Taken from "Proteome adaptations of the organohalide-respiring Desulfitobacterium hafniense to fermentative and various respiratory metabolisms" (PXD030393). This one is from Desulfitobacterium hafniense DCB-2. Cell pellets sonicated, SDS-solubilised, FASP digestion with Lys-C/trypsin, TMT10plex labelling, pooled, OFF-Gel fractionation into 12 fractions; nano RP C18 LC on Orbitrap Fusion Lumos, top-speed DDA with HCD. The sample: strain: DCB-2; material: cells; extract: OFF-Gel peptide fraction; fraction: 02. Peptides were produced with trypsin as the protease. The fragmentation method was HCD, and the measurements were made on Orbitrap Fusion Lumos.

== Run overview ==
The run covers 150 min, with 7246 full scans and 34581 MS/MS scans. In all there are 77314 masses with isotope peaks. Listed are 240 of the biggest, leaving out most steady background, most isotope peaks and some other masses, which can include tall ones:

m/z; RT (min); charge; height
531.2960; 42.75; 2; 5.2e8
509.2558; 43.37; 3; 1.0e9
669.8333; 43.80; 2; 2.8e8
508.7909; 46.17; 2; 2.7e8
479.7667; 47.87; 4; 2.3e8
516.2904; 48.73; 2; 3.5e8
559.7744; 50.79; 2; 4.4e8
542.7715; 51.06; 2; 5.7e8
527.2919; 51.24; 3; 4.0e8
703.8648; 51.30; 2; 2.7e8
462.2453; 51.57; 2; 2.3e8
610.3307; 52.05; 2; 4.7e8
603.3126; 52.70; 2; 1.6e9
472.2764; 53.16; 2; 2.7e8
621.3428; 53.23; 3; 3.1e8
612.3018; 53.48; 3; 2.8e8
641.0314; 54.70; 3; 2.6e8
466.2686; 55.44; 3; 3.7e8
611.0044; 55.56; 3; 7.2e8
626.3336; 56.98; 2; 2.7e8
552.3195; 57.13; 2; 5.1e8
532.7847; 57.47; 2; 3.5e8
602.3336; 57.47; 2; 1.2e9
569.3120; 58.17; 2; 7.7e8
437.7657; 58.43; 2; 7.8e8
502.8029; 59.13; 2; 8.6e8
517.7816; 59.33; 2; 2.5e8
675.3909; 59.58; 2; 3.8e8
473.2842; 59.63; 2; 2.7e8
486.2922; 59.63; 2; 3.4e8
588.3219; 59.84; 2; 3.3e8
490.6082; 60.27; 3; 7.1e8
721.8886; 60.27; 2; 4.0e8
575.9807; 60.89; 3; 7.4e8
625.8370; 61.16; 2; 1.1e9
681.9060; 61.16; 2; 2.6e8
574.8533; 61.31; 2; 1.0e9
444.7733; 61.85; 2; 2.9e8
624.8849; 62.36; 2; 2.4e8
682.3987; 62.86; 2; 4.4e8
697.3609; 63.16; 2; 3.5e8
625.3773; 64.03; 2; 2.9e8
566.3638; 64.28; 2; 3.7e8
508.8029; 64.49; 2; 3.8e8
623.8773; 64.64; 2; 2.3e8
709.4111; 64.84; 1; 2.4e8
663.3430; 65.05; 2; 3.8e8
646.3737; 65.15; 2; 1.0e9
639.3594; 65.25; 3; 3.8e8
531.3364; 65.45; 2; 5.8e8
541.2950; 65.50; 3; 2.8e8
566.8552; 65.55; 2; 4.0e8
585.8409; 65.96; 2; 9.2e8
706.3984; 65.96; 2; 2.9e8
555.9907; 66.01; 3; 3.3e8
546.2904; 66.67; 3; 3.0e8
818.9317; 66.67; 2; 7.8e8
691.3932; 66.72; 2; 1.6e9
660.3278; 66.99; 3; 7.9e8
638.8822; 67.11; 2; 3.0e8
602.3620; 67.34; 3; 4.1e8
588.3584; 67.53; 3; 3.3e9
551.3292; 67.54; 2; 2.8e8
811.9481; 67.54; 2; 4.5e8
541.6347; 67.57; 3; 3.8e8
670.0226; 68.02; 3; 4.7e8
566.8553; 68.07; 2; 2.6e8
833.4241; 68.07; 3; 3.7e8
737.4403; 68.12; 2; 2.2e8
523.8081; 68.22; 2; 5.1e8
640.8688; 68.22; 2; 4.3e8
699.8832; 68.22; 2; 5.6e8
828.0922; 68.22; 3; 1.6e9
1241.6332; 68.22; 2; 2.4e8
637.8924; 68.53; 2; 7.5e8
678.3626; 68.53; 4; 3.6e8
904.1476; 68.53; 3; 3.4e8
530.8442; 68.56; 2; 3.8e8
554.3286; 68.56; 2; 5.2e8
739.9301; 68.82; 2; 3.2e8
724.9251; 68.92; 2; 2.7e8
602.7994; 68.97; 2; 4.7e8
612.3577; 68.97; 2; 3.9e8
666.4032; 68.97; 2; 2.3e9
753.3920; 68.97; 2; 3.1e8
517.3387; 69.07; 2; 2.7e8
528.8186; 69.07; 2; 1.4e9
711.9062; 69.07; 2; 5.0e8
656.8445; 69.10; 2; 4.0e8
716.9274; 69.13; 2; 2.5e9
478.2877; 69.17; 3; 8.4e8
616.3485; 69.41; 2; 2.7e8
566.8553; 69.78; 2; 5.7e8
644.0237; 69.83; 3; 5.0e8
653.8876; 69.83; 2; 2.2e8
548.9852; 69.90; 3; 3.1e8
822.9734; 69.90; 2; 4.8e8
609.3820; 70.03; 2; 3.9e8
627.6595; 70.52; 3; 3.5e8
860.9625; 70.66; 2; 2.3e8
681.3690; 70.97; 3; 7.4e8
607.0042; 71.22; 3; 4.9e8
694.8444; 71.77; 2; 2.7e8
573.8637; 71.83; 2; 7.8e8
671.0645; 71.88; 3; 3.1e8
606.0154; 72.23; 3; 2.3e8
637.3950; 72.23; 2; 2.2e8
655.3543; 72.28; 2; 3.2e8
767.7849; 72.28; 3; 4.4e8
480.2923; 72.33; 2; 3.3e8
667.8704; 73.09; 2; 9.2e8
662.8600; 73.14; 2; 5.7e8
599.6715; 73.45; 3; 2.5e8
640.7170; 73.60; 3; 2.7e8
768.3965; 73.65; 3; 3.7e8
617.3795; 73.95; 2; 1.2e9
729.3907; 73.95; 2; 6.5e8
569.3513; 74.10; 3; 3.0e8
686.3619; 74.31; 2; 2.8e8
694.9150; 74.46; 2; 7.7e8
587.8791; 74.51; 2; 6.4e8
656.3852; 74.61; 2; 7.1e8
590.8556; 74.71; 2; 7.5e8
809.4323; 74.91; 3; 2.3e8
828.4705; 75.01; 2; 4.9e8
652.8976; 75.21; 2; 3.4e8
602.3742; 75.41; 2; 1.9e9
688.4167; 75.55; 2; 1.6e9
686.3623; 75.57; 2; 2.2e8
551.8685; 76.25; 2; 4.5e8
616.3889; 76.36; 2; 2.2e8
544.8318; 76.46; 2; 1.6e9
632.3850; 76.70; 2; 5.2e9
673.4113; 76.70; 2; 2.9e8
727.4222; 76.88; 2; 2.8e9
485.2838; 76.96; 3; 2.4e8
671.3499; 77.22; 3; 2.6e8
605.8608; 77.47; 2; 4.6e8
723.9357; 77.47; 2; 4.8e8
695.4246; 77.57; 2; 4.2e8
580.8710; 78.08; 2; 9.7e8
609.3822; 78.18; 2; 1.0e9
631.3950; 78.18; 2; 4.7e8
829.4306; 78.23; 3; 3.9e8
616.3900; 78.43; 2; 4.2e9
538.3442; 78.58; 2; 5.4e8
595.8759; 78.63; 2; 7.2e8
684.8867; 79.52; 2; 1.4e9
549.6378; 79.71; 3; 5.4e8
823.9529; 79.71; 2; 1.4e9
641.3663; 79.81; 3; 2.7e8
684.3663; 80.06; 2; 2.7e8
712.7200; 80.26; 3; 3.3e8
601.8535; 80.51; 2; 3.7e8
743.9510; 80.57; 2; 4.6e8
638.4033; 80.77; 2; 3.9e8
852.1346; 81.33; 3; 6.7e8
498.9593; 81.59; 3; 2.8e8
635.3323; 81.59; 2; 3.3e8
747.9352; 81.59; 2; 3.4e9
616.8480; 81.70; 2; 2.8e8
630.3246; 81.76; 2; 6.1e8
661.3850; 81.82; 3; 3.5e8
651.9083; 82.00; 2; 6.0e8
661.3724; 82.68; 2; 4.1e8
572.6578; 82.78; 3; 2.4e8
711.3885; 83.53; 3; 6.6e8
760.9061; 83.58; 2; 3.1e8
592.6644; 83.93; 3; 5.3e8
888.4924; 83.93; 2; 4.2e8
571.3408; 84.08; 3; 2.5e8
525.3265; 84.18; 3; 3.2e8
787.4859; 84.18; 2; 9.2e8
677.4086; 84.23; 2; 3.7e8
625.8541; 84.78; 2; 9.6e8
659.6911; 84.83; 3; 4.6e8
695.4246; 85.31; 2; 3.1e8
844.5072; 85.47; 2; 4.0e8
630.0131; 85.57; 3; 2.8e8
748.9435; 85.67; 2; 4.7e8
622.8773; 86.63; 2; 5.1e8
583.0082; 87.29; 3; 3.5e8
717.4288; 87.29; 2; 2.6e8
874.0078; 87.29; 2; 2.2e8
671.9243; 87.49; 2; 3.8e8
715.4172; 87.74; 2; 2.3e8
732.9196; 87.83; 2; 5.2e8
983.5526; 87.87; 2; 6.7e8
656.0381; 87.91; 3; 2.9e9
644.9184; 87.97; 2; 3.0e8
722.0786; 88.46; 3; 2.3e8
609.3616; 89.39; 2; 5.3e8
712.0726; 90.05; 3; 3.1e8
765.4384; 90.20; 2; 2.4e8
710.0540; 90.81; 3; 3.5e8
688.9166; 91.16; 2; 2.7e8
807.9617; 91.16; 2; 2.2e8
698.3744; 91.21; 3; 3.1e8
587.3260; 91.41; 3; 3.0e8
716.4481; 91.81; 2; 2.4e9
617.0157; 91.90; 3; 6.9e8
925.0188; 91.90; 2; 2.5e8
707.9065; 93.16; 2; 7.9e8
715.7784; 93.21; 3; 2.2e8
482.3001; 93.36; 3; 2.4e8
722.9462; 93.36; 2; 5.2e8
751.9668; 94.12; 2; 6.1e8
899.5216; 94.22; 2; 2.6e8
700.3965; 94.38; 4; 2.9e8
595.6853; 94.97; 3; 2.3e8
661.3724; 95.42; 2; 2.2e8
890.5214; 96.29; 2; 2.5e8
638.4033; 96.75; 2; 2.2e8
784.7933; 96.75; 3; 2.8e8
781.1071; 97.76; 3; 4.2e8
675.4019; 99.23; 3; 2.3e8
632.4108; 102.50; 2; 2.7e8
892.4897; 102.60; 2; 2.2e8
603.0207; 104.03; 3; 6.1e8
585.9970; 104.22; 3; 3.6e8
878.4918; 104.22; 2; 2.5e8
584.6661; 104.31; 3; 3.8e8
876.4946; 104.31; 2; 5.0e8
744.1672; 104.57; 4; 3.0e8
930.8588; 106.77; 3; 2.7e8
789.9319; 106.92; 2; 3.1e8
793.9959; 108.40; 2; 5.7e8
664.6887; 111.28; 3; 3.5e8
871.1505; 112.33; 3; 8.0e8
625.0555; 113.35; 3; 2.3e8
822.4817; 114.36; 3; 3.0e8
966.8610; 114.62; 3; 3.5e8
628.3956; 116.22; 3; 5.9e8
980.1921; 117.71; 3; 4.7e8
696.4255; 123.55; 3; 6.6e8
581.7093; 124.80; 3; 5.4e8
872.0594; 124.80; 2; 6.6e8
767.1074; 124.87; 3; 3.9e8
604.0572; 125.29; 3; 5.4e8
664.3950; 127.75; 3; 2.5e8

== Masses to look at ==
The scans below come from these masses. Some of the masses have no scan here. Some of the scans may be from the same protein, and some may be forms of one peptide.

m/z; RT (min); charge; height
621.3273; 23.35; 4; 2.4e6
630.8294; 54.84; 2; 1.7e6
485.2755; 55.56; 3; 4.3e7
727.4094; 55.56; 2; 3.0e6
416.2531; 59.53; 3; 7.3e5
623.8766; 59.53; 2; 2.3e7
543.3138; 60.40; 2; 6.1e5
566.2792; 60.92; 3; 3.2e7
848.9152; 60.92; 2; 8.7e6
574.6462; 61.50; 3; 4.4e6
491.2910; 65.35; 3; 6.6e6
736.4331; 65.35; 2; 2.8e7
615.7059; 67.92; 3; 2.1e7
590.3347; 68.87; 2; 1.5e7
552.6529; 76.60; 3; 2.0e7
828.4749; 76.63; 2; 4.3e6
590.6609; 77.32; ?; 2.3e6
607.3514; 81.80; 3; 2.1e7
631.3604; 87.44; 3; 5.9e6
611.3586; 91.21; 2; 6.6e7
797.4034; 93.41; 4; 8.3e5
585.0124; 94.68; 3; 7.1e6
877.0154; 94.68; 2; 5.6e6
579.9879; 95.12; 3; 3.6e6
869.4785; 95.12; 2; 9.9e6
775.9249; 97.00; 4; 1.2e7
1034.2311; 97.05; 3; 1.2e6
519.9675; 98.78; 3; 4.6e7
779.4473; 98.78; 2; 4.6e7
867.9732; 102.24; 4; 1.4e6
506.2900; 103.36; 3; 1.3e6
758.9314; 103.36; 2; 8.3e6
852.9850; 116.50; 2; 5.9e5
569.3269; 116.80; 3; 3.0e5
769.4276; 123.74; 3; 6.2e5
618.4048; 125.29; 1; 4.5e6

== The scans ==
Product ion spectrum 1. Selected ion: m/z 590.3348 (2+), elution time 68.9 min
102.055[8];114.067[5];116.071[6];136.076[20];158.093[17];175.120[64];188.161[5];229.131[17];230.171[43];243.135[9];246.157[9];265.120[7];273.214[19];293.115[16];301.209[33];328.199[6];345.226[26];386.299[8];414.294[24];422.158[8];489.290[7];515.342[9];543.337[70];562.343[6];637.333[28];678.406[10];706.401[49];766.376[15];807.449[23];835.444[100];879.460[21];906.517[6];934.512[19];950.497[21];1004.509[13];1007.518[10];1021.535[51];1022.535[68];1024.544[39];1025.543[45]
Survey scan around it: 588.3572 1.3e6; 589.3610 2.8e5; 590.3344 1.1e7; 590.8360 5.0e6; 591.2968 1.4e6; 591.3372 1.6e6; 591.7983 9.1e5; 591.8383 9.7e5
Peptide: [+229.1629]-AIEYEVAR (99%)
Source protein: Aspartyl/glutamyl-tRNA(Asn/Gln) amidotransferase subunit B (gatB, B8FXM2)
Annotation:
102.055,immonium E
136.076,immonium Y
158.093,y1-NH3
175.120,y1
229.131,y2-NH3
230.171,tag ion
243.135,int(IE)
246.157,y2
265.120,int(EY-CO)
273.214,a1
293.115,int(EY)
301.209,b1
328.199,y3-NH3
345.226,y3
386.299,a2
414.294,b2
422.158,int(EYE)
515.342,a3
543.337,b3
637.333,y5
678.406,a4
706.401,b4
766.376,y6
807.449,a5
835.444,b5
879.460,y7
906.517,a6
934.512,b6

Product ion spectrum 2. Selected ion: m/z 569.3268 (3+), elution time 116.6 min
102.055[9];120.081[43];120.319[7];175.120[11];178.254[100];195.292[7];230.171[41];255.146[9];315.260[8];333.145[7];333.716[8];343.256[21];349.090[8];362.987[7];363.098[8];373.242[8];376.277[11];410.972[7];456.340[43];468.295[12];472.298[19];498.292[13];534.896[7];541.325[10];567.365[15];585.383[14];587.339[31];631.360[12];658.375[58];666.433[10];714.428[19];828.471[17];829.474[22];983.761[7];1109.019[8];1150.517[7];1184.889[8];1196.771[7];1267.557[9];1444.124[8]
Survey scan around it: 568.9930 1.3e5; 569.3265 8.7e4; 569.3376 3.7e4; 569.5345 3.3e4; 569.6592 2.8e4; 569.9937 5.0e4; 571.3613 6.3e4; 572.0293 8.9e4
Peptide: [+229.1629]-LELENFVVM[+15.9949]IPR selected as M+1 (99%)
Source protein: Transcriptional regulator, GntR family (Dhaf_0088, B8FY52)
Annotation:
102.055,immonium E
120.081,immonium F
175.120,y1
230.171,tag ion
255.146,y2-NH3
315.260,a1
343.256,b1
468.295,y4-CH4SO
472.298,b2
567.365,y5-CH4SO
585.383,b3
631.360,y5
666.433,y6-CH4SO
714.428,b4
828.471,b5
829.474,b5 M+1

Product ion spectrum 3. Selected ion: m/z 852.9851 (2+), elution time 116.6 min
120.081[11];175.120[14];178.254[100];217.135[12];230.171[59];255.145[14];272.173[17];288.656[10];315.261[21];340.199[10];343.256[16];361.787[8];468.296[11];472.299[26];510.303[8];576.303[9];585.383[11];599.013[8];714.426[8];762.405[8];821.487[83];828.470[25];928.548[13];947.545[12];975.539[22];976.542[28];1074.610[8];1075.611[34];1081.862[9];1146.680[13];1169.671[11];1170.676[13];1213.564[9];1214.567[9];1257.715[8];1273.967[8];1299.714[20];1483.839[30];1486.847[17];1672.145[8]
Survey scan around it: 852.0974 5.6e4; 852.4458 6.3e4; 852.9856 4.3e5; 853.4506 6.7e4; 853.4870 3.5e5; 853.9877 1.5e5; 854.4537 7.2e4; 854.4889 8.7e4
Peptide: [+229.1629]-LELENFVVM[+15.9949]IPR (99%)
Source protein: Transcriptional regulator, GntR family (Dhaf_0088, B8FY52)
Annotation:
120.081,immonium F
175.120,y1
230.171,tag ion
255.145,y2-NH3
272.173,y2
315.261,a1
343.256,b1
468.296,y4-CH4SO
472.299,b2
585.383,b3
714.426,b4
828.470,b5
947.545,a6
975.539,b6
1074.610,b7
1169.671,y10-CH4SO
1170.676,y10-CH4SO M+1

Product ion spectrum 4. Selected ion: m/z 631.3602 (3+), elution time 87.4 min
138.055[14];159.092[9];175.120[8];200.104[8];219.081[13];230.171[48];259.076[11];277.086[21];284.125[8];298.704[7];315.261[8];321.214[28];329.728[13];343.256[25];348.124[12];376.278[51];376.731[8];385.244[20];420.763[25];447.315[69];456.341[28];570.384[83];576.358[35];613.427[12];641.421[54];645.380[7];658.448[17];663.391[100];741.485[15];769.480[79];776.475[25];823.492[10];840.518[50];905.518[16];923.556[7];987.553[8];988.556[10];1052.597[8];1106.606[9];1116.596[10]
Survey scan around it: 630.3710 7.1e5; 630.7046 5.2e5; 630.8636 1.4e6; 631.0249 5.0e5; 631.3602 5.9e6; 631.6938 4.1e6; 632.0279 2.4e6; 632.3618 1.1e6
Peptide: [+229.1629]-LLNAQAM[+15.9949]ELSEAK[+229.1629] (99%)
Source protein: Aspartyl/glutamyl-tRNA(Asn/Gln) amidotransferase subunit B (gatB, B8FXM2)
Annotation:
200.104,int(AQ)
219.081,int(AM[+15.9949])
230.171,tag ion
259.076,int(M[+15.9949]E-H2O)
277.086,int(M[+15.9949]E)
315.261,a1
343.256,b1
348.124,int(AM[+15.9949]E)
376.278,y1
447.315,y2
456.341,b2
570.384,b3
576.358,y3
613.427,a4
641.421,b4
645.380,y4-H2O
663.391,y4
741.485,a5
769.480,b5
776.475,y5
823.492,b6-NH3
840.518,b6
905.518,y6
923.556,b7-CH4SO
987.553,b7
988.556,y7-CH4SO
1052.597,b8-CH4SO
1116.596,b8

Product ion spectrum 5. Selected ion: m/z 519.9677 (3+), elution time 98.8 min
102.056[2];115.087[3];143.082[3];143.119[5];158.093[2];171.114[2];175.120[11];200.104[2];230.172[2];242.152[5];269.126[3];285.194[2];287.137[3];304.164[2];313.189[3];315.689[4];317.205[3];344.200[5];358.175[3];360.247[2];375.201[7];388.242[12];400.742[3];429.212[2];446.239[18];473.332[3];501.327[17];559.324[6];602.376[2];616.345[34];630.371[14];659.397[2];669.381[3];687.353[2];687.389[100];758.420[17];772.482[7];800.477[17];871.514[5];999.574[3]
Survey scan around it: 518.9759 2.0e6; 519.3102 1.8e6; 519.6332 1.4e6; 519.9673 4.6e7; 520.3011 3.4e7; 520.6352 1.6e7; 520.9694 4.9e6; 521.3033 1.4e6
Peptide: [+229.1629]-SALEGLAAGLAAER (99%)
Source protein: Transcriptional regulator, GntR family (Dhaf_0088, B8FY52)
Annotation:
102.056,immonium E
115.087,int(AA-CO)
143.082,int(AA)
143.119,int(GL-CO)
158.093,y1-NH3
171.114,int(GL)
175.120,y1
200.104,int(AAG)
230.172,tag ion
242.152,int(GLA)
287.137,y2-NH3
304.164,y2
313.189,int(GLAA)
317.205,b1
358.175,y3-NH3
360.247,a2
375.201,y3
388.242,b2
429.212,y4-NH3
446.239,y4
473.332,a3
501.327,b3
559.324,y5
602.376,a4
616.345,y6
630.371,b4
659.397,a5
669.381,b5-H2O
687.389,b5
758.420,y8
772.482,a6
800.477,b6
871.514,b7
999.574,b9

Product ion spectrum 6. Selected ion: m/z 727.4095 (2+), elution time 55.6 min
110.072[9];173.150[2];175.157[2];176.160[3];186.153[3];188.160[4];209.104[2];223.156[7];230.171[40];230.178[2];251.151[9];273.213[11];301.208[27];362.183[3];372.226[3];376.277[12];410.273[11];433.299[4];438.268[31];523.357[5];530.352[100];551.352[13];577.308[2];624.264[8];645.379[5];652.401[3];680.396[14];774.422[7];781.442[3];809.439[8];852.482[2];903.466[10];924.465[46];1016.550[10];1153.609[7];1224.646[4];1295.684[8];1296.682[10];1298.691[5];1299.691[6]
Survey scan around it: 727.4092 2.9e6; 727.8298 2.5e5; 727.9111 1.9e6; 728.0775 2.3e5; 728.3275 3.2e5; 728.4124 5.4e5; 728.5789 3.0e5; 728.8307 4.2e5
Peptide: [+229.1629]-AHLEEDPGK[+229.1629] (99%)
Source protein: Aspartyl/glutamyl-tRNA(Asn/Gln) amidotransferase subunit B (gatB, B8FXM2)
Annotation:
110.072,immonium H
223.156,int(HL-CO)
230.171,tag ion
251.151,int(HL)
273.213,a1
301.208,b1
376.277,y1
410.273,a2
433.299,y2
438.268,b2
523.357,a3
530.352,y3
551.352,b3
577.308,y8++
645.379,y4
652.401,a4
680.396,b4
774.422,y5
781.442,a5
809.439,b5
903.466,y6
924.465,b6
1016.550,y7
1153.609,y8

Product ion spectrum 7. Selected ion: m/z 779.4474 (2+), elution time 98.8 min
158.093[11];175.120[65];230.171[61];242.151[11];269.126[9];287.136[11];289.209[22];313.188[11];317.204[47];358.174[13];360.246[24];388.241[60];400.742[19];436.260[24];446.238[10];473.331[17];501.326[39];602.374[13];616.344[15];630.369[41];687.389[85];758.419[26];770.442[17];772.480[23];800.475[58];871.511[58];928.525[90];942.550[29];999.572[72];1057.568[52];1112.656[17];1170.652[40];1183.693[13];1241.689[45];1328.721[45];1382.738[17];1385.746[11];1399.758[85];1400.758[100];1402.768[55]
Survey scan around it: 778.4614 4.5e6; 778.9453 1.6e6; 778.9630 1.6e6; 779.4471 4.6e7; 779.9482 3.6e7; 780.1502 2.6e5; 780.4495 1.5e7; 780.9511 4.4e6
Same neutral mass as scan 5, at another charge and at about the same time. Shared peaks include that scan's b5, b6, b7, b9, y1, y4, y6 and y8.
Peptide: [+229.1629]-SALEGLAAGLAAER (99%)
Source protein: Transcriptional regulator, GntR family (Dhaf_0088, B8FY52)
Annotation:
158.093,y1-NH3
175.120,y1
230.171,tag ion
242.151,int(GLA)
287.136,y2-NH3
289.209,a1
313.188,int(GLAA)
317.204,b1
358.174,y3-NH3
360.246,a2
388.241,b2
436.260,y9++
446.238,y4
473.331,a3
501.326,b3
602.374,a4
616.344,y6
630.369,b4
687.389,b5
758.419,y8
770.442,prec-H2O++
772.480,a6
800.475,b6
871.511,b7
928.525,y10
942.550,b8
999.572,b9
1057.568,y11
1112.656,b10
1170.652,y12
1183.693,b11
1241.689,y13

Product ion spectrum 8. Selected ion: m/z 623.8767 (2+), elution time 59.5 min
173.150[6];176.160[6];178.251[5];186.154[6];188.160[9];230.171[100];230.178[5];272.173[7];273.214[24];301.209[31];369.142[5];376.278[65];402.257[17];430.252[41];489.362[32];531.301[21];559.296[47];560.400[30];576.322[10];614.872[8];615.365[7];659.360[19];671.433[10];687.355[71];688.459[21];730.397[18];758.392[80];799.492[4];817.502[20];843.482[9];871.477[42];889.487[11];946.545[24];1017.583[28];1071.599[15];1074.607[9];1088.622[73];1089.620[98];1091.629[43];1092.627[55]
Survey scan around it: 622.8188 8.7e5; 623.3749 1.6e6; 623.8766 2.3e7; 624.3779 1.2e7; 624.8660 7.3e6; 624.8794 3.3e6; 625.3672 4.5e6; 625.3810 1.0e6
Peptide: [+229.1629]-AEEQAIK[+229.1629] (99%)
Source protein: RNA binding S1 domain protein (Dhaf_1388, B8G2C6)
Annotation:
230.171,tag ion
273.214,a1
301.209,b1
376.278,y1
402.257,a2
430.252,b2
489.362,y2
531.301,a3
559.296,b3
560.400,y3
614.872,prec-H2O++
615.365,prec-NH3++
659.360,a4
671.433,y4-NH3
687.355,b4
688.459,y4
730.397,a5
758.392,b5
799.492,y5-H2O
817.502,y5
843.482,a6
871.477,b6
946.545,y6

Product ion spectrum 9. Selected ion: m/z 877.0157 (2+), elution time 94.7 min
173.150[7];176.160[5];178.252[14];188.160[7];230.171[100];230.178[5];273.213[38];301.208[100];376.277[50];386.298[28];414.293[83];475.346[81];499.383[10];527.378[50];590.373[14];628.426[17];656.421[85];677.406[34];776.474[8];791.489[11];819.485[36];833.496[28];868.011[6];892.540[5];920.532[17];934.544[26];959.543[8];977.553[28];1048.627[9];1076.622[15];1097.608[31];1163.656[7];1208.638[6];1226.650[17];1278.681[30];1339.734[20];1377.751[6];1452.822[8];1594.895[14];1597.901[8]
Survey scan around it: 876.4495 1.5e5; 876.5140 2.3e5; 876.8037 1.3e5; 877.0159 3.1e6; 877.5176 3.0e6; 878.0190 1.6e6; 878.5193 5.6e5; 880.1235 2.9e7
Peptide: [+229.1629]-AILEYTGVSDVK[+229.1629] (99%)
Source protein: Aspartyl/glutamyl-tRNA(Asn/Gln) amidotransferase subunit B (gatB, B8FXM2)
Annotation:
230.171,tag ion
273.213,a1
301.208,b1
376.277,y1
386.298,a2
414.293,b2
475.346,y2
499.383,a3
527.378,b3
590.373,y3
628.426,a4
656.421,b4
677.406,y4
776.474,y5
791.489,a5
819.485,b5
833.496,y6
868.011,prec-H2O++
892.540,a6
920.532,b6
934.544,y7
959.543,b7-H2O
977.553,b7
1048.627,a8
1076.622,b8
1097.608,y8
1163.656,b9
1208.638,y9-H2O
1226.650,y9
1278.681,b10
1339.734,y10
1377.751,b11
1452.822,y11

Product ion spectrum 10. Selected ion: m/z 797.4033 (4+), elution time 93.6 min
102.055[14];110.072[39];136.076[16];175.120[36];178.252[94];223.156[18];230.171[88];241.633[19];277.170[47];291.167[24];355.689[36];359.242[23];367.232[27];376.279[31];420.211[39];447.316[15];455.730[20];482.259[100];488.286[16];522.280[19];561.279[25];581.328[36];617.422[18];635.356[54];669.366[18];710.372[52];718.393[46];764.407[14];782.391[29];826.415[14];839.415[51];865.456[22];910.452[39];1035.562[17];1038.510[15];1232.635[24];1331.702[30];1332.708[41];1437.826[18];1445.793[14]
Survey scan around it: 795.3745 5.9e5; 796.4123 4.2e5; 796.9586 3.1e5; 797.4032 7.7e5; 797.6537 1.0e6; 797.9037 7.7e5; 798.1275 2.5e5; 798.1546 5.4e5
Peptide: [+229.1629]-HDVEEAQTLAM[+15.9949]AHIVTAENVM[+15.9949]FEALR (90%)
Source protein: Transcriptional regulator, GntR family (Dhaf_0088, B8FY52)
Annotation:
102.055,immonium E
110.072,immonium H
175.120,y1
230.171,tag ion
241.633,b2++
291.167,b3++
355.689,b4++
359.242,y3
367.232,b1
420.211,b5++
455.730,b6++
482.259,b2
488.286,y4
561.279,b8-H2O++
581.328,b3
635.356,y5
710.372,b4
718.393,y6-CH4SO
782.391,y6
826.415,y22+++
839.415,b5
910.452,b6
1038.510,b7
1232.635,y11-CH4SO
1331.702,y12-CH4SO
1332.708,y12-CH4SO M+1
Likely co-fragmented peptide: [+229.1629]-YEIETIGIAK[+229.1629]/2 at m/z 797.98, with y1 376.279, y2 447.316, b2 522.280, y4 617.422, b4 764.407, b5 865.456, b7 1035.562

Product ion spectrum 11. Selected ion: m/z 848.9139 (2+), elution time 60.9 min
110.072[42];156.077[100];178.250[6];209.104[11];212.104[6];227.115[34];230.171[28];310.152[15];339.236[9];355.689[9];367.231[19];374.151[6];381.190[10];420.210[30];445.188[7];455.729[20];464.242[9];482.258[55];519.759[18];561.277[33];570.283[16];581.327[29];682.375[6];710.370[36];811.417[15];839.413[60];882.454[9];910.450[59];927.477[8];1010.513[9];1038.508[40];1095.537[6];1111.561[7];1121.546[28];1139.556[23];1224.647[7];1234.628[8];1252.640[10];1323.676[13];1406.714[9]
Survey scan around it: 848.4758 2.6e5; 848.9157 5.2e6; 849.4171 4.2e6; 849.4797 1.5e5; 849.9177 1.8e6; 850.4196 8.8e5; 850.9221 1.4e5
Against scan 10, this peptide measures about 1489.77 Da lighter. The peaks in common include scan 10's b1, b2, b3, b4, b5, b6, b6++ and b7.
Peptide: [+229.1629]-HDVEEAQTLAM[+15.9949]AH (99%)
Source protein: Transcriptional regulator, GntR family (Dhaf_0088, B8FY52)
Annotation:
110.072,immonium H
156.077,y1
209.104,y2-H2O
227.115,y2
230.171,tag ion
310.152,y3-CH4SO
339.236,a1
367.231,b1
374.151,y3
381.190,y4-CH4SO
445.188,y4
455.729,b6++
464.242,b2-H2O
482.258,b2
519.759,b7++
561.277,b8-H2O++
570.283,b8++
581.327,b3
682.375,a4
710.370,b4
811.417,a5
839.413,b5
882.454,a6
910.450,b6
1010.513,a7
1038.508,b7
1111.561,a8
1121.546,b8-H2O
1139.556,b8
1224.647,a9
1234.628,b9-H2O
1252.640,b9
1323.676,b10
1406.714,b11-CH4SO

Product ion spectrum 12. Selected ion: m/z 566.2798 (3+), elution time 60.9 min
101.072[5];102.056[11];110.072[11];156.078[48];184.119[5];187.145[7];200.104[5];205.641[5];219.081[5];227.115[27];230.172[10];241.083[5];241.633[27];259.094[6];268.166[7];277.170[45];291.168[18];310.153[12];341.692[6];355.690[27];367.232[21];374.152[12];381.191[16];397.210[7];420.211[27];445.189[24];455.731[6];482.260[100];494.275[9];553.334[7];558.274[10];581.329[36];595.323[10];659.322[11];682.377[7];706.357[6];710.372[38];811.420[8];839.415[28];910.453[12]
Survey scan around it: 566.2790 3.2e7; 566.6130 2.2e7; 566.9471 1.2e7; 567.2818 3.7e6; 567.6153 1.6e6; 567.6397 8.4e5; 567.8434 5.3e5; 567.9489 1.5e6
The same neutral mass as scan 11, in a different charge state and at about the same time. Recurring here: scan 11's b4, b5, b6, b6++, y1, y2, y3 and y4.
Peptide: [+229.1629]-HDVEEAQTLAM[+15.9949]AH (99%)
Source protein: Transcriptional regulator, GntR family (Dhaf_0088, B8FY52)
Annotation:
101.072,immonium Q
102.056,immonium E
110.072,immonium H
156.078,y1
184.119,b1++
200.104,int(AQ)
219.081,int(AM[+15.9949])
227.115,y2
230.172,tag ion
241.083,int(EE-H2O)
241.633,b2++
259.094,int(EE)
291.168,b3++
310.153,y3-CH4SO
355.690,b4++
367.232,b1
374.152,y3
381.191,y4-CH4SO
420.211,b5++
445.189,y4
455.731,b6++
482.260,b2
494.275,y5-CH4SO
553.334,a3
558.274,y5
581.329,b3
595.323,y6-CH4SO
659.322,y6
682.377,a4
710.372,b4
811.420,a5
839.415,b5
910.453,b6

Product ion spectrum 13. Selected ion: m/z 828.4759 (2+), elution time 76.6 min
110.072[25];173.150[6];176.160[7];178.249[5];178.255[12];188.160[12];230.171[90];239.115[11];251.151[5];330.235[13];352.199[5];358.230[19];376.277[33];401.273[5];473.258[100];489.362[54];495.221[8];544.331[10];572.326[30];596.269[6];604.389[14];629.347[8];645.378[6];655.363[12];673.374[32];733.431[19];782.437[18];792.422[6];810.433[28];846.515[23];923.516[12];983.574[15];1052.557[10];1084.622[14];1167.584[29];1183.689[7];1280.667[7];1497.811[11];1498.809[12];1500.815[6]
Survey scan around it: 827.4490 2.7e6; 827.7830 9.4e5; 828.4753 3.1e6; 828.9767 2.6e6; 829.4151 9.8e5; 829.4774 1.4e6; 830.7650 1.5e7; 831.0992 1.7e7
Peptide: [+229.1629]-QDVTHLEDLK[+229.1629] (99%)
Source protein: RNA binding S1 domain protein (Dhaf_1388, B8G2C6)
Annotation:
110.072,immonium H
230.171,tag ion
239.115,int(TH)
251.151,int(HL)
330.235,a1
352.199,int(THL)
358.230,b1
376.277,y1
473.258,b2
489.362,y2
495.221,int(HLED)
544.331,a3
572.326,b3
604.389,y3
645.378,a4
655.363,b4-H2O
673.374,b4
733.431,y4
782.437,a5
792.422,b5-H2O
810.433,b5
846.515,y5
923.516,b6
983.574,y6
1052.557,b7
1084.622,y7
1167.584,b8
1183.689,y8
1280.667,b9

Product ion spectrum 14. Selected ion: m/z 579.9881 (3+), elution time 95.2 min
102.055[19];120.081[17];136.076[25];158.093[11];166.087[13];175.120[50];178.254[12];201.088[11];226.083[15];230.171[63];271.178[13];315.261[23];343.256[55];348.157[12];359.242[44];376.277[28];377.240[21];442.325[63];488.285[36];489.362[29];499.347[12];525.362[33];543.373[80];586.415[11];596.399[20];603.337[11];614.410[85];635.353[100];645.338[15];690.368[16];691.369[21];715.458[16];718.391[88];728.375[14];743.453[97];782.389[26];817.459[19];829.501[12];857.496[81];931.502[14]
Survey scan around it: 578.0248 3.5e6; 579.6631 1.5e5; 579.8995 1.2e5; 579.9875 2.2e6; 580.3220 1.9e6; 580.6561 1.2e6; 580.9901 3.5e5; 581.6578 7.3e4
Against scan 10, this peptide measures about 1448.64 Da lighter. Recurring here: that scan's y1, y3, y4, y5 and y6.
Peptide: [+229.1629]-IVTAENVM[+15.9949]FEALR (99%)
Source protein: Transcriptional regulator, GntR family (Dhaf_0088, B8FY52)
Annotation:
102.055,immonium E
120.081,immonium F
158.093,y1-NH3
175.120,y1
201.088,int(AE)
230.171,tag ion
271.178,y2-NH3
315.261,a1
343.256,b1
348.157,int(FEA)
359.242,y3
442.325,b2
488.285,y4
525.362,b3-H2O
543.373,b3
586.415,a4
596.399,b4-H2O
614.410,b4
635.353,y5
715.458,a5
718.391,y6-CH4SO
743.453,b5
782.389,y6
817.459,y7-CH4SO
829.501,a6
857.496,b6
931.502,y8-CH4SO

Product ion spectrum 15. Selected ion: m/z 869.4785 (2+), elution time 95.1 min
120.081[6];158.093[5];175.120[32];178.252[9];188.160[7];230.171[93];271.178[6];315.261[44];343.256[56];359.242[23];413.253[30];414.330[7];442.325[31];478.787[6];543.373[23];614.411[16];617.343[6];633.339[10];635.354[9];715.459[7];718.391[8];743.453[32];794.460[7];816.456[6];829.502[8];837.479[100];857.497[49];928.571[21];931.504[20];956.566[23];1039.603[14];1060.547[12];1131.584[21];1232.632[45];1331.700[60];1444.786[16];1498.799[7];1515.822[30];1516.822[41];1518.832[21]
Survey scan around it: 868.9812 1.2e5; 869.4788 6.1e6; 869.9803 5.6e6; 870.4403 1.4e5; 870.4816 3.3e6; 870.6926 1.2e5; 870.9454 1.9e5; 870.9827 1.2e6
The same neutral mass as scan 14, in a different charge state and at about the same time. The peaks in common include that scan's b2, b3, b4, b5, b6, y1, y3 and y5.
Peptide: [+229.1629]-IVTAENVM[+15.9949]FEALR (99%)
Source protein: Transcriptional regulator, GntR family (Dhaf_0088, B8FY52)
Annotation:
120.081,immonium F
158.093,y1-NH3
175.120,y1
230.171,tag ion
271.178,y2-NH3
315.261,a1
343.256,b1
359.242,y3
414.330,a2
442.325,b2
543.373,b3
614.411,b4
617.343,y5-H2O
635.354,y5
715.459,a5
718.391,y6-CH4SO
743.453,b5
829.502,a6
837.479,prec-CH4SO++
857.497,b6
928.571,a7
931.504,y8-CH4SO
956.566,b7
1039.603,b8-CH4SO
1060.547,y9-CH4SO
1131.584,y10-CH4SO
1232.632,y11-CH4SO
1331.700,y12-CH4SO

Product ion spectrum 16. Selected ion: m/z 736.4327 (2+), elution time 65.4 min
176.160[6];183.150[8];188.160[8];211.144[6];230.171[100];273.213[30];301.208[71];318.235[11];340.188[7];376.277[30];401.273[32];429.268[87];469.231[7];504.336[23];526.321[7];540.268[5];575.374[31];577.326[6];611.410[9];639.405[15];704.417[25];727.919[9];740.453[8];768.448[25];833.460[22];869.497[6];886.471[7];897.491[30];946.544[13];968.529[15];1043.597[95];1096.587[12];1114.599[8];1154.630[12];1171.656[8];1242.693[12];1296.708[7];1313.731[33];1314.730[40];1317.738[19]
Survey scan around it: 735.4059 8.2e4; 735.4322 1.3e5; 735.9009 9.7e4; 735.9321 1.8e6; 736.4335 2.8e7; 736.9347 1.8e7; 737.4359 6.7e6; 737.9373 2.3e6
Peptide: [+229.1629]-AQPLEEAQK[+229.1629] (99%)
Source protein: RNA binding S1 domain protein (Dhaf_1388, B8G2C6)
Annotation:
183.150,int(PL-CO)
211.144,int(PL)
230.171,tag ion
273.213,a1
301.208,b1
340.188,int(PLE)
376.277,y1
401.273,a2
429.268,b2
469.231,int(PLEE)
504.336,y2
526.321,b3
540.268,int(PLEEA)
575.374,y3
577.326,y8-H2O++
611.410,a4
639.405,b4
704.417,y4
727.919,prec-NH3++
740.453,a5
768.448,b5
833.460,y5
869.497,a6
897.491,b6
946.544,y6
968.529,b7
1043.597,y7
1096.587,b8
1154.630,y8-NH3
1171.656,y8

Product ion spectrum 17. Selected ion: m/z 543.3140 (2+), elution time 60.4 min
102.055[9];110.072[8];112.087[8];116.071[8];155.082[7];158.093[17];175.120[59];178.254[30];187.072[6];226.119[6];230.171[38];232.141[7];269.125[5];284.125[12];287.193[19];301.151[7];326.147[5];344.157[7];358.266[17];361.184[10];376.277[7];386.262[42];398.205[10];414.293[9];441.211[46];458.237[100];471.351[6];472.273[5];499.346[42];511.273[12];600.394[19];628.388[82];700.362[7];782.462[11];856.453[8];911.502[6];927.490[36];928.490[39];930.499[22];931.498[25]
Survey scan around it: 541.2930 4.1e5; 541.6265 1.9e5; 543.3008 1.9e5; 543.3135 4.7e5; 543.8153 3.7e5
Peptide: [+229.1629]-GVLEPGER (99%)
Source protein: Transcriptional regulator, GntR family (Dhaf_0088, B8FY52)
Annotation:
102.055,immonium E
112.087,immonium R-NH3
155.082,int(PG)
158.093,y1-NH3
175.120,y1
187.072,int(GE)
230.171,tag ion
284.125,int(EPG)
287.193,b1
344.157,y3-NH3
358.266,a2
361.184,y3
386.262,b2
441.211,y4-NH3
458.237,y4
471.351,a3
499.346,b3
600.394,a4
628.388,b4
700.362,y6
782.462,b6
911.502,b7

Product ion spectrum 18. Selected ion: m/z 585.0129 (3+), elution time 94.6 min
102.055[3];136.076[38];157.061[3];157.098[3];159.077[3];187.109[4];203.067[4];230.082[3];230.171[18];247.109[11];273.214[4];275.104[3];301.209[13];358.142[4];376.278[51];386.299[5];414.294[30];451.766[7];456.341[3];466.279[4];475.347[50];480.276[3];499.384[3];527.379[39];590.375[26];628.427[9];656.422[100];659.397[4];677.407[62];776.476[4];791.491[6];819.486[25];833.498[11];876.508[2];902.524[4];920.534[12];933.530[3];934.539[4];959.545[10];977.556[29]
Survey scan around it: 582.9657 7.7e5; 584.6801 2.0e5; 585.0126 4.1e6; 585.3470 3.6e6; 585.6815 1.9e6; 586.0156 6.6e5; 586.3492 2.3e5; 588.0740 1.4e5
The same neutral mass as scan 9, in a different charge state and at about the same time. The peaks in common include that scan's b7, y1, y2, y3, y4, y5, y6 and y7.
Peptide: [+229.1629]-AILEYTGVSDVK[+229.1629] (99%)
Source protein: Aspartyl/glutamyl-tRNA(Asn/Gln) amidotransferase subunit B (gatB, B8FXM2)
Annotation:
102.055,immonium E
136.076,immonium Y
157.098,int(GV)
159.077,int(TG)
187.109,int(VS)
203.067,int(SD)
230.171,tag ion
273.214,a1
301.209,b1
376.278,y1
386.299,a2
414.294,b2
475.347,y2
499.384,a3
527.379,b3
590.375,y3
628.427,a4
656.422,b4
659.397,y4-H2O
677.407,y4
776.476,y5
791.491,a5
819.486,b5
833.498,y6
902.524,b6-H2O
920.534,b6
934.539,y7
959.545,b7-H2O
977.556,b7

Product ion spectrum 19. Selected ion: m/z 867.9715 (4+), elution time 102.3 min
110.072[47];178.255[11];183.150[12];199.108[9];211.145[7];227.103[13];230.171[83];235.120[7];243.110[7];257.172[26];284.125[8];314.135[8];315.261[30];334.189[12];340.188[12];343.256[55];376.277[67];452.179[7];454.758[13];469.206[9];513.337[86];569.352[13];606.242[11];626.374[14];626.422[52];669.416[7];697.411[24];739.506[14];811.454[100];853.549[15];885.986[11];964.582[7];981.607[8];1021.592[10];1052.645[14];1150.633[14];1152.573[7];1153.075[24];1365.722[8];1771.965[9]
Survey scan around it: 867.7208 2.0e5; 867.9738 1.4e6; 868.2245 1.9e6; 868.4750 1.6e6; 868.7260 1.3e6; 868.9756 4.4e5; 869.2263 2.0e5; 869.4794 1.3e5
Peptide: [+229.1629]-IPEGANPLENTPVHPESYELAQNILHK[+229.1629] (99%)
Source protein: RNA binding S1 domain protein (Dhaf_1388, B8G2C6)
Annotation:
110.072,immonium H
183.150,int(PL-CO)
199.108,int(TP)
211.145,int(PL)
227.103,int(PE)
230.171,tag ion
235.120,int(HP)
243.110,int(QN)
257.172,y2++
284.125,int(PEG)
314.135,int(PES)
315.261,a1
334.189,int(PVH)
340.188,int(PLE)
343.256,b1
376.277,y1
469.206,int(PEGAN)
513.337,y2
569.352,b3
606.242,int(PESYE)
626.374,b4
626.422,y3
669.416,a5
697.411,b5
739.506,y4
811.454,b6
853.549,y5
885.986,y13++
964.582,y6-NH3
981.607,y6
1021.592,b8
1052.645,y7
1150.633,b9
1152.573,b19++
1365.722,b11

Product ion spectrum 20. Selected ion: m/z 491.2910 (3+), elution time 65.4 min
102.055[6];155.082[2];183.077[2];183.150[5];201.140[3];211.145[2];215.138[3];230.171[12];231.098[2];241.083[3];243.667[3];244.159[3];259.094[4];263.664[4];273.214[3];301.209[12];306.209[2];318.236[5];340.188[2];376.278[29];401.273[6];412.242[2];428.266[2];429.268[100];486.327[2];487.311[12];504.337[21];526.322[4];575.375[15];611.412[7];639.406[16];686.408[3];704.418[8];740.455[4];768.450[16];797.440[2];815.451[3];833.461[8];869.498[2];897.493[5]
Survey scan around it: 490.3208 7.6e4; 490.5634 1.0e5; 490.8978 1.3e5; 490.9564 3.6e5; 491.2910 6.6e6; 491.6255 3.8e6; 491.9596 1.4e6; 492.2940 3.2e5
Same neutral mass as scan 16, in a different charge state and at about the same time. Shared peaks include scan 16's b4, b5, b6, y1, y2, y3, y4 and y5.
Peptide: [+229.1629]-AQPLEEAQK[+229.1629] (99%)
Source protein: RNA binding S1 domain protein (Dhaf_1388, B8G2C6)
Annotation:
102.055,immonium E
183.150,int(PL-CO)
211.145,int(PL)
230.171,tag ion
231.098,int(EE-CO)
241.083,int(EE-H2O)
244.159,y2-NH3++
259.094,int(EE)
273.214,a1
301.209,b1
340.188,int(PLE)
376.278,y1
401.273,a2
412.242,b2-NH3
429.268,b2
486.327,y2-H2O
487.311,y2-NH3
504.337,y2
526.322,b3
575.375,y3
611.412,a4
639.406,b4
686.408,y4-H2O
704.418,y4
740.455,a5
768.450,b5
815.451,y5-H2O
833.461,y5
869.498,a6
897.493,b6

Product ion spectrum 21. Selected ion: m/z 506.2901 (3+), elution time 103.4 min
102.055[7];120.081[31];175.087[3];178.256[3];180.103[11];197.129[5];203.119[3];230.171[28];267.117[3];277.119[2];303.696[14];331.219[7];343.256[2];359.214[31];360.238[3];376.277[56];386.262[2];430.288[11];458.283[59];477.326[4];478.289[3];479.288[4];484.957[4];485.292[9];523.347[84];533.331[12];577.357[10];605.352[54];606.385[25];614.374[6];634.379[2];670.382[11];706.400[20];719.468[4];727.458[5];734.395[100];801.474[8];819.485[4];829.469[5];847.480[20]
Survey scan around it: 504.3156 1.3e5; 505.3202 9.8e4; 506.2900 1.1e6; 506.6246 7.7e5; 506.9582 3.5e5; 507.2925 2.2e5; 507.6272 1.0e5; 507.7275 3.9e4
Peptide: [+229.1629]-EVFELM[+15.9949]FK[+229.1629] (99%)
Source protein: Aspartyl/glutamyl-tRNA(Asn/Gln) amidotransferase subunit B (gatB, B8FXM2)
Annotation:
102.055,immonium E
120.081,immonium F
230.171,tag ion
277.119,int(FE)
331.219,a1
359.214,b1
376.277,y1
430.288,a2
458.283,b2
484.957,prec-CH4SO+++
523.347,y2
577.357,a3
605.352,b3
606.385,y3-CH4SO
670.382,y3
706.400,a4
719.468,y4-CH4SO
734.395,b4
819.485,a5
829.469,b5-H2O
847.480,b5

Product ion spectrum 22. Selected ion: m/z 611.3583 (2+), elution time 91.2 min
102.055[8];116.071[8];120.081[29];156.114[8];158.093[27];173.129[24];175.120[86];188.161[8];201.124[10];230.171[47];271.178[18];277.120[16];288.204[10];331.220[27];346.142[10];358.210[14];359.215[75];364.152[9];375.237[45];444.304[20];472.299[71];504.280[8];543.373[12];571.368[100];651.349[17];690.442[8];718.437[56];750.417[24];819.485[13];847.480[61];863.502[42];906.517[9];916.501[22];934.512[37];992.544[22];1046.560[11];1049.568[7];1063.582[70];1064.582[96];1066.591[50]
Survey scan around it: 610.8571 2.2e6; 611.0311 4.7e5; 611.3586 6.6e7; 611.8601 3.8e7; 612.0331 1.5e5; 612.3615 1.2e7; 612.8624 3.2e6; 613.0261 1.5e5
Peptide: [+229.1629]-EIVFESLR (99%)
Source protein: Transcriptional regulator, GntR family (Dhaf_0088, B8FY52)
Annotation:
102.055,immonium E
120.081,immonium F
158.093,y1-NH3
173.129,int(SL-CO)
175.120,y1
201.124,int(SL)
230.171,tag ion
271.178,y2-NH3
277.120,int(FE)
288.204,y2
331.220,a1
346.142,int(FES-H2O)
358.210,y3-NH3
359.215,b1
364.152,int(FES)
375.237,y3
444.304,a2
472.299,b2
504.280,y4
543.373,a3
571.368,b3
651.349,y5
690.442,a4
718.437,b4
750.417,y6
819.485,a5
847.480,b5
863.502,y7
906.517,a6
916.501,b6-H2O
934.512,b6

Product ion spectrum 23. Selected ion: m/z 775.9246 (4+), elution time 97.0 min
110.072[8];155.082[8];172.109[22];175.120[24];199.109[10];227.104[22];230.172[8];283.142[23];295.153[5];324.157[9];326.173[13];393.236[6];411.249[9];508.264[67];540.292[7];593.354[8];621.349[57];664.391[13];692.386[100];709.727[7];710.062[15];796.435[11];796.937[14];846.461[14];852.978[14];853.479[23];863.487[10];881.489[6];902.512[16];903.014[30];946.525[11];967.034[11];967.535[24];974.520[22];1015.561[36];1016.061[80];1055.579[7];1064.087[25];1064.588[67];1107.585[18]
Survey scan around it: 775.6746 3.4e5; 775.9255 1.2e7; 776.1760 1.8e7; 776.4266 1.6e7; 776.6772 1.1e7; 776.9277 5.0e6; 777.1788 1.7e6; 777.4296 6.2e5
Peptide: [+229.1629]-YDLAPGQPPEVLNITRPEVIEEVHR (99%)
Source protein: Homocysteine S-methyltransferase (Dhaf_0839, B8FX16)
Annotation:
110.072,immonium H
155.082,int(PG)
175.120,y1
199.109,int(PE-CO)
227.104,int(PE)
230.172,tag ion
283.142,int(PGQ)
295.153,y2-NH3
324.157,int(PPE)
326.173,int(PEV)
393.236,b1
411.249,y3
508.264,b2
540.292,y4
593.354,a3
621.349,b3
664.391,a4
692.386,b4
709.727,y18+++
710.062,y18+++ M+1
796.435,y13++
796.937,y13++ M+1
846.461,b6
852.978,y14++
853.479,y14++ M+1
881.489,y7
902.512,y15++
903.014,y15++ M+1
946.525,a7
967.034,y16++
967.535,y16++ M+1
974.520,b7
1015.561,y17++
1016.061,y17++ M+1
1055.579,y18-NH3++
1064.087,y18++
1107.585,y9

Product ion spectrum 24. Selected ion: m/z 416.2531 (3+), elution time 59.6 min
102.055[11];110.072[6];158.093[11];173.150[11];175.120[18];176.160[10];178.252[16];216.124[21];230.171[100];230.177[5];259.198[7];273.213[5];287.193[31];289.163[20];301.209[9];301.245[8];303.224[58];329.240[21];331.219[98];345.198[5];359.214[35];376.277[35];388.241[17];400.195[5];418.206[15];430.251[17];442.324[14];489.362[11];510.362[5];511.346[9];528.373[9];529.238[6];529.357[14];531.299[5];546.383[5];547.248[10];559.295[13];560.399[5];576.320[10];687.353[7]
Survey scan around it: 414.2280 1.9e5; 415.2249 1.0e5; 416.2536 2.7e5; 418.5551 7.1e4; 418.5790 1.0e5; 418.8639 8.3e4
Same neutral mass as scan 8, in a different charge state and at about the same time. Recurring here: that scan's b1, b2, b3, b4, y1, y2 and y3.
Peptide: [+229.1629]-AEEQAIK[+229.1629] (90%)
Source protein: RNA binding S1 domain protein (Dhaf_1388, B8G2C6)
Annotation:
102.055,immonium E
230.171,tag ion
273.213,a1
301.209,b1
376.277,y1
430.251,b2
489.362,y2
531.299,a3
559.295,b3
560.399,y3
687.353,b4

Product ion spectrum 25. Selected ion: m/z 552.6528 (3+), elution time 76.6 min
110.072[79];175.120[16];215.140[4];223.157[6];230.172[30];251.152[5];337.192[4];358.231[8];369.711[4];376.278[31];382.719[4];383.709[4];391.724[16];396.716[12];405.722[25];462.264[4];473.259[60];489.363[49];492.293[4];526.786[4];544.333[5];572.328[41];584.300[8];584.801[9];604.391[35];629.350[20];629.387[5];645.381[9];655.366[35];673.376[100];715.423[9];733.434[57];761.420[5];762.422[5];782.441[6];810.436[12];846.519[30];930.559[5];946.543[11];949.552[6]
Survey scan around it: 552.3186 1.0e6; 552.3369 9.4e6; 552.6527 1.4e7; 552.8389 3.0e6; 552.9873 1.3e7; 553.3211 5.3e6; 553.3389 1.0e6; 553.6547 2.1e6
The same neutral mass as scan 13, in a different charge state and at about the same time. Shared peaks include that scan's b3, b4, b5, y1, y2, y3, y4 and y5.
Peptide: [+229.1629]-QDVTHLEDLK[+229.1629] (99%)
Source protein: RNA binding S1 domain protein (Dhaf_1388, B8G2C6)
Annotation:
110.072,immonium H
223.157,int(HL-CO)
230.172,tag ion
251.152,int(HL)
358.231,b1
376.278,y1
396.716,b5-H2O++
405.722,b5++
462.264,b6++
473.259,b2
489.363,y2
492.293,y6++
526.786,b7++
544.333,a3
572.328,b3
584.300,b8++
584.801,b8++ M+1
604.391,y3
645.381,a4
655.366,b4-H2O
673.376,b4
715.423,y4-H2O
733.434,y4
782.441,a5
810.436,b5
846.519,y5

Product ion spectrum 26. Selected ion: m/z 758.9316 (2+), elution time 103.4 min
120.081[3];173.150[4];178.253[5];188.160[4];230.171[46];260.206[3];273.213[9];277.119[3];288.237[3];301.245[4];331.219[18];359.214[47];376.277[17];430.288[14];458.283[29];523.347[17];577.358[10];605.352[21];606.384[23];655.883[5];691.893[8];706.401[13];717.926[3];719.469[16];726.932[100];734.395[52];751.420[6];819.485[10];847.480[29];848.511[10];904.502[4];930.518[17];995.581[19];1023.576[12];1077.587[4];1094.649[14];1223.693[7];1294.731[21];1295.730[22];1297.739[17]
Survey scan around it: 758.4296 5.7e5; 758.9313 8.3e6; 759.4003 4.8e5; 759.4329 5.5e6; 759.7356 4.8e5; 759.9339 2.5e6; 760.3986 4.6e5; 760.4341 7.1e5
The same neutral mass as scan 21, in a different charge state and at about the same time. Recurring here: scan 21's b1, b2, b3, b4, b5, y1 and y2.
Peptide: [+229.1629]-EVFELM[+15.9949]FK[+229.1629] (99%)
Source protein: Aspartyl/glutamyl-tRNA(Asn/Gln) amidotransferase subunit B (gatB, B8FXM2)
Annotation:
120.081,immonium F
230.171,tag ion
331.219,a1
359.214,b1
376.277,y1
430.288,a2
458.283,b2
523.347,y2
577.358,a3
605.352,b3
606.384,y3-CH4SO
706.401,a4
719.469,y4-CH4SO
726.932,prec-CH4SO++
734.395,b4
819.485,a5
847.480,b5
848.511,y5-CH4SO
930.518,b6-CH4SO
995.581,y6-CH4SO
1077.587,b7-CH4SO
1094.649,y7-CH4SO

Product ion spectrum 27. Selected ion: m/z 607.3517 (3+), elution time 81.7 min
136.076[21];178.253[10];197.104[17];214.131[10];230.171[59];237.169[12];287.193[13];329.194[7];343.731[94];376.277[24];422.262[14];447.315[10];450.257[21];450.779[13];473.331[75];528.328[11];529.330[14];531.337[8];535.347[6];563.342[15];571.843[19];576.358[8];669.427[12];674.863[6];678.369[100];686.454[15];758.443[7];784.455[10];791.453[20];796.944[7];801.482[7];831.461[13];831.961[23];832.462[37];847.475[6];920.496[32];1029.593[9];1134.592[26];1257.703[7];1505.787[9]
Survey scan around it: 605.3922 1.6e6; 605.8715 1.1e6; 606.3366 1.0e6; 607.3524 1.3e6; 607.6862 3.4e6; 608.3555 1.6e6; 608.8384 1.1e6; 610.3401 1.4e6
Peptide: [+229.1629]-GYLDIEVDGRPK[+229.1629] (99%)
Source protein: Aspartyl/glutamyl-tRNA(Asn/Gln) amidotransferase subunit B (gatB, B8FXM2)
Annotation:
136.076,immonium Y
214.131,int(GR)
230.171,tag ion
237.169,y2++
287.193,b1
343.731,y4++
376.277,y1
422.262,a2
450.257,b2
450.779,y6++
473.331,y2
535.347,a3
563.342,b3
571.843,y8++
669.427,y4-NH3
678.369,b4
686.454,y4
784.455,y5-NH3
791.453,b5
801.482,y5
920.496,b6
1029.593,y7
1134.592,b8
1257.703,y9

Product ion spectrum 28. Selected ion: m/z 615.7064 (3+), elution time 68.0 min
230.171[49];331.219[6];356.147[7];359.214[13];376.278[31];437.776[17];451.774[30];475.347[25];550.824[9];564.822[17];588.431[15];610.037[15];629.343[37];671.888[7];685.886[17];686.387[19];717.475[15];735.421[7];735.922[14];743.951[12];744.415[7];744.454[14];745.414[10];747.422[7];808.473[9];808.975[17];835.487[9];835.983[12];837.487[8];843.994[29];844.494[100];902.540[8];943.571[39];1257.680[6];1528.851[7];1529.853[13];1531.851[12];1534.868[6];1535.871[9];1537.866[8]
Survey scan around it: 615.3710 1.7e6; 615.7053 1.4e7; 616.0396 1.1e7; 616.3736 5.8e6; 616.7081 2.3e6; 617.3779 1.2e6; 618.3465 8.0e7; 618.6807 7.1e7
Peptide: [+229.1629]-EGK[+229.1629]EPEEIVK[+229.1629] (99%)
Source protein: Aspartyl/glutamyl-tRNA(Asn/Gln) amidotransferase subunit B (gatB, B8FXM2)
Annotation:
230.171,tag ion
331.219,a1
356.147,int(EPE)
359.214,b1
376.278,y1
451.774,b4++
475.347,y2
564.822,b6++
588.431,y3
610.037,prec-NH3+++
629.343,b7++
685.886,b8++
686.387,b8++ M+1
717.475,y4
735.421,b9++
743.951,y9++
744.454,y9++ M+1
902.540,b4
943.571,y6
1257.680,b7

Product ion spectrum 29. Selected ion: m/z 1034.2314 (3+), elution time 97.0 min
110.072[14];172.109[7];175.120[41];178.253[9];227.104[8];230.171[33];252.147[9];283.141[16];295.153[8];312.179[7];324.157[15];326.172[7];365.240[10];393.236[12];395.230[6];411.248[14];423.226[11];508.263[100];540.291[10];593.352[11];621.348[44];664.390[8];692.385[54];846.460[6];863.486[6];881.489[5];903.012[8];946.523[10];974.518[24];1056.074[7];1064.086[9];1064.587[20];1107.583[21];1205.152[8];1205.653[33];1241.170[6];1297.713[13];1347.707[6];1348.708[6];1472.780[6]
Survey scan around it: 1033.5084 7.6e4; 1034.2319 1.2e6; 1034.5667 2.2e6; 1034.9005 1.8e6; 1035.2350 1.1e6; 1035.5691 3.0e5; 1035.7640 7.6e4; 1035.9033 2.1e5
The same neutral mass as scan 23, at another charge and at about the same time. Recurring here: scan 23's b6, b7, y1, y3, y4, y7, y9 and y18++.
Peptide: [+229.1629]-YDLAPGQPPEVLNITRPEVIEEVHR (99%)
Source protein: Homocysteine S-methyltransferase (Dhaf_0839, B8FX16)
Annotation:
110.072,immonium H
175.120,y1
227.104,int(PE)
230.171,tag ion
283.141,int(PGQ)
295.153,y2-NH3
312.179,y2
324.157,int(PPE)
326.172,int(PEV)
365.240,a1
393.236,b1
411.248,y3
423.226,int(PPEV)
508.263,b2
540.291,y4
593.352,a3
621.348,b3
664.390,a4
692.385,b4
846.460,b6
863.486,y7-H2O
881.489,y7
946.523,a7
974.518,b7
1064.086,y18++
1064.587,y18++ M+1
1107.583,y9
1205.152,y21++
1347.707,y11-NH3
1348.708,y11-NH3 M+1

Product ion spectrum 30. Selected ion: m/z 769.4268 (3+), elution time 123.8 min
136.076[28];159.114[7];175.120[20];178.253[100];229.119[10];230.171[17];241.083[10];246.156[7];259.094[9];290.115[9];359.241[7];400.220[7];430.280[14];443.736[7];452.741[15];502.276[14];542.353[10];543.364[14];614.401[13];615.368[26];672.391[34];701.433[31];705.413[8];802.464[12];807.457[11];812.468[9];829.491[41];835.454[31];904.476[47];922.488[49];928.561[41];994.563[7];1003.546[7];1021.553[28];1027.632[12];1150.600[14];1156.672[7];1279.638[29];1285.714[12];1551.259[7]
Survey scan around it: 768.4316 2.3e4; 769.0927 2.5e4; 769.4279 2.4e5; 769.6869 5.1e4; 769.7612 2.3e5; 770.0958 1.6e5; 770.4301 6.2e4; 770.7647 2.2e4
Peptide: [+229.1629]-LNGTGYSVEEVVQSAIAIAR (99%)
Source protein: Homocysteine S-methyltransferase (Dhaf_0839, B8FX16)
Annotation:
136.076,immonium Y
175.120,y1
229.119,int(VE)
230.171,tag ion
241.083,int(EE-H2O)
246.156,y2
259.094,int(EE)
359.241,y3
400.220,int(QSAI)
430.280,y4
543.364,y5
614.401,y6
615.368,b4
672.391,b5
701.433,y7
807.457,a6
812.468,y8-NH3
829.491,y8
835.454,b6
904.476,b7-H2O
922.488,b7
928.561,y9
1003.546,b8-H2O
1021.553,b8
1027.632,y10
1150.600,b9
1156.672,y11
1279.638,b10
1285.714,y12

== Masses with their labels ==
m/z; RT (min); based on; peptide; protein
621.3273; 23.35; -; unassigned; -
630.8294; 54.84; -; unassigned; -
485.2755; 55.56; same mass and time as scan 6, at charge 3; [+229.1629]-AHLEEDPGK[+229.1629]; gatB
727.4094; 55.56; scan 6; [+229.1629]-AHLEEDPGK[+229.1629]; gatB
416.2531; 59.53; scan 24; [+229.1629]-AEEQAIK[+229.1629]; RNA binding S1 domain protein (B8G2C6)
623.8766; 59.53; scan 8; [+229.1629]-AEEQAIK[+229.1629]; RNA binding S1 domain protein (B8G2C6)
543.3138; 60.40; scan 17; [+229.1629]-GVLEPGER; Transcriptional regulator, GntR family (B8FY52)
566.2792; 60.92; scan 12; [+229.1629]-HDVEEAQTLAM[+15.9949]AH; Transcriptional regulator, GntR family (B8FY52)
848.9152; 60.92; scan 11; [+229.1629]-HDVEEAQTLAM[+15.9949]AH; Transcriptional regulator, GntR family (B8FY52)
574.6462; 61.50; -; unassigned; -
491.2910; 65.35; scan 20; [+229.1629]-AQPLEEAQK[+229.1629]; RNA binding S1 domain protein (B8G2C6)
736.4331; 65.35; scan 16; [+229.1629]-AQPLEEAQK[+229.1629]; RNA binding S1 domain protein (B8G2C6)
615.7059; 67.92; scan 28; [+229.1629]-EGK[+229.1629]EPEEIVK[+229.1629]; gatB
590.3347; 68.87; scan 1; [+229.1629]-AIEYEVAR; gatB
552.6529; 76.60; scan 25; [+229.1629]-QDVTHLEDLK[+229.1629]; RNA binding S1 domain protein (B8G2C6)
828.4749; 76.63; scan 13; [+229.1629]-QDVTHLEDLK[+229.1629]; RNA binding S1 domain protein (B8G2C6)
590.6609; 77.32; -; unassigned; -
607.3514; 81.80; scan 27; [+229.1629]-GYLDIEVDGRPK[+229.1629]; gatB
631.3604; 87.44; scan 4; [+229.1629]-LLNAQAM[+15.9949]ELSEAK[+229.1629]; gatB
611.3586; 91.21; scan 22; [+229.1629]-EIVFESLR; Transcriptional regulator, GntR family (B8FY52)
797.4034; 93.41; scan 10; [+229.1629]-HDVEEAQTLAM[+15.9949]AHIVTAENVM[+15.9949]FEALR; Transcriptional regulator, GntR family (B8FY52)
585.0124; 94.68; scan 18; [+229.1629]-AILEYTGVSDVK[+229.1629]; gatB
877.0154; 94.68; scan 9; [+229.1629]-AILEYTGVSDVK[+229.1629]; gatB
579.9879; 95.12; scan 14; [+229.1629]-IVTAENVM[+15.9949]FEALR; Transcriptional regulator, GntR family (B8FY52)
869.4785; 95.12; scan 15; [+229.1629]-IVTAENVM[+15.9949]FEALR; Transcriptional regulator, GntR family (B8FY52)
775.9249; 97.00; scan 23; [+229.1629]-YDLAPGQPPEVLNITRPEVIEEVHR; Homocysteine S-methyltransferase (B8FX16)
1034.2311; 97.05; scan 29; [+229.1629]-YDLAPGQPPEVLNITRPEVIEEVHR; Homocysteine S-methyltransferase (B8FX16)
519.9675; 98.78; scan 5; [+229.1629]-SALEGLAAGLAAER; Transcriptional regulator, GntR family (B8FY52)
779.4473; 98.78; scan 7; [+229.1629]-SALEGLAAGLAAER; Transcriptional regulator, GntR family (B8FY52)
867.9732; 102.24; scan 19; [+229.1629]-IPEGANPLENTPVHPESYELAQNILHK[+229.1629]; RNA binding S1 domain protein (B8G2C6)
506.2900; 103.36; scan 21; [+229.1629]-EVFELM[+15.9949]FK[+229.1629]; gatB
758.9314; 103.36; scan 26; [+229.1629]-EVFELM[+15.9949]FK[+229.1629]; gatB
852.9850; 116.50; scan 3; [+229.1629]-LELENFVVM[+15.9949]IPR; Transcriptional regulator, GntR family (B8FY52)
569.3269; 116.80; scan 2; [+229.1629]-LELENFVVM[+15.9949]IPR selected as M+1; Transcriptional regulator, GntR family (B8FY52)
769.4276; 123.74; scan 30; [+229.1629]-LNGTGYSVEEVVQSAIAIAR; Homocysteine S-methyltransferase (B8FX16)
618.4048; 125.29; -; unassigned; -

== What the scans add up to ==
- Scans 1, 4, 6, 9, 18, 21, 26, 27 and 28: 7 peptides of Aspartyl/glutamyl-tRNA(Asn/Gln) amidotransferase subunit B (gatB, B8FXM2). These scans cover residues 104-115, 122-130, 179-190, 230-237, 357-369 and 394-411 of its 481 residues.
- Scans 2, 3, 5, 7, 10, 11, 12, 14, 15, 17 and 22: 7 peptides of Transcriptional regulator, GntR family (Dhaf_0088, B8FY52). These scans cover residues 18-25, 31-38, 62-73, 94-107 and 195-220 of its 239 residues.
- Scans 8, 13, 16, 19, 20, 24 and 25: 4 peptides of RNA binding S1 domain protein (Dhaf_1388, B8G2C6). These scans cover residues 134-142, 288-294, 542-568 and 631-640 of its 721 residues.
- Scans 23, 29 and 30: 2 peptides of Homocysteine S-methyltransferase (Dhaf_0839, B8FX16). These scans cover residues 22-46 and 68-87 of its 285 residues.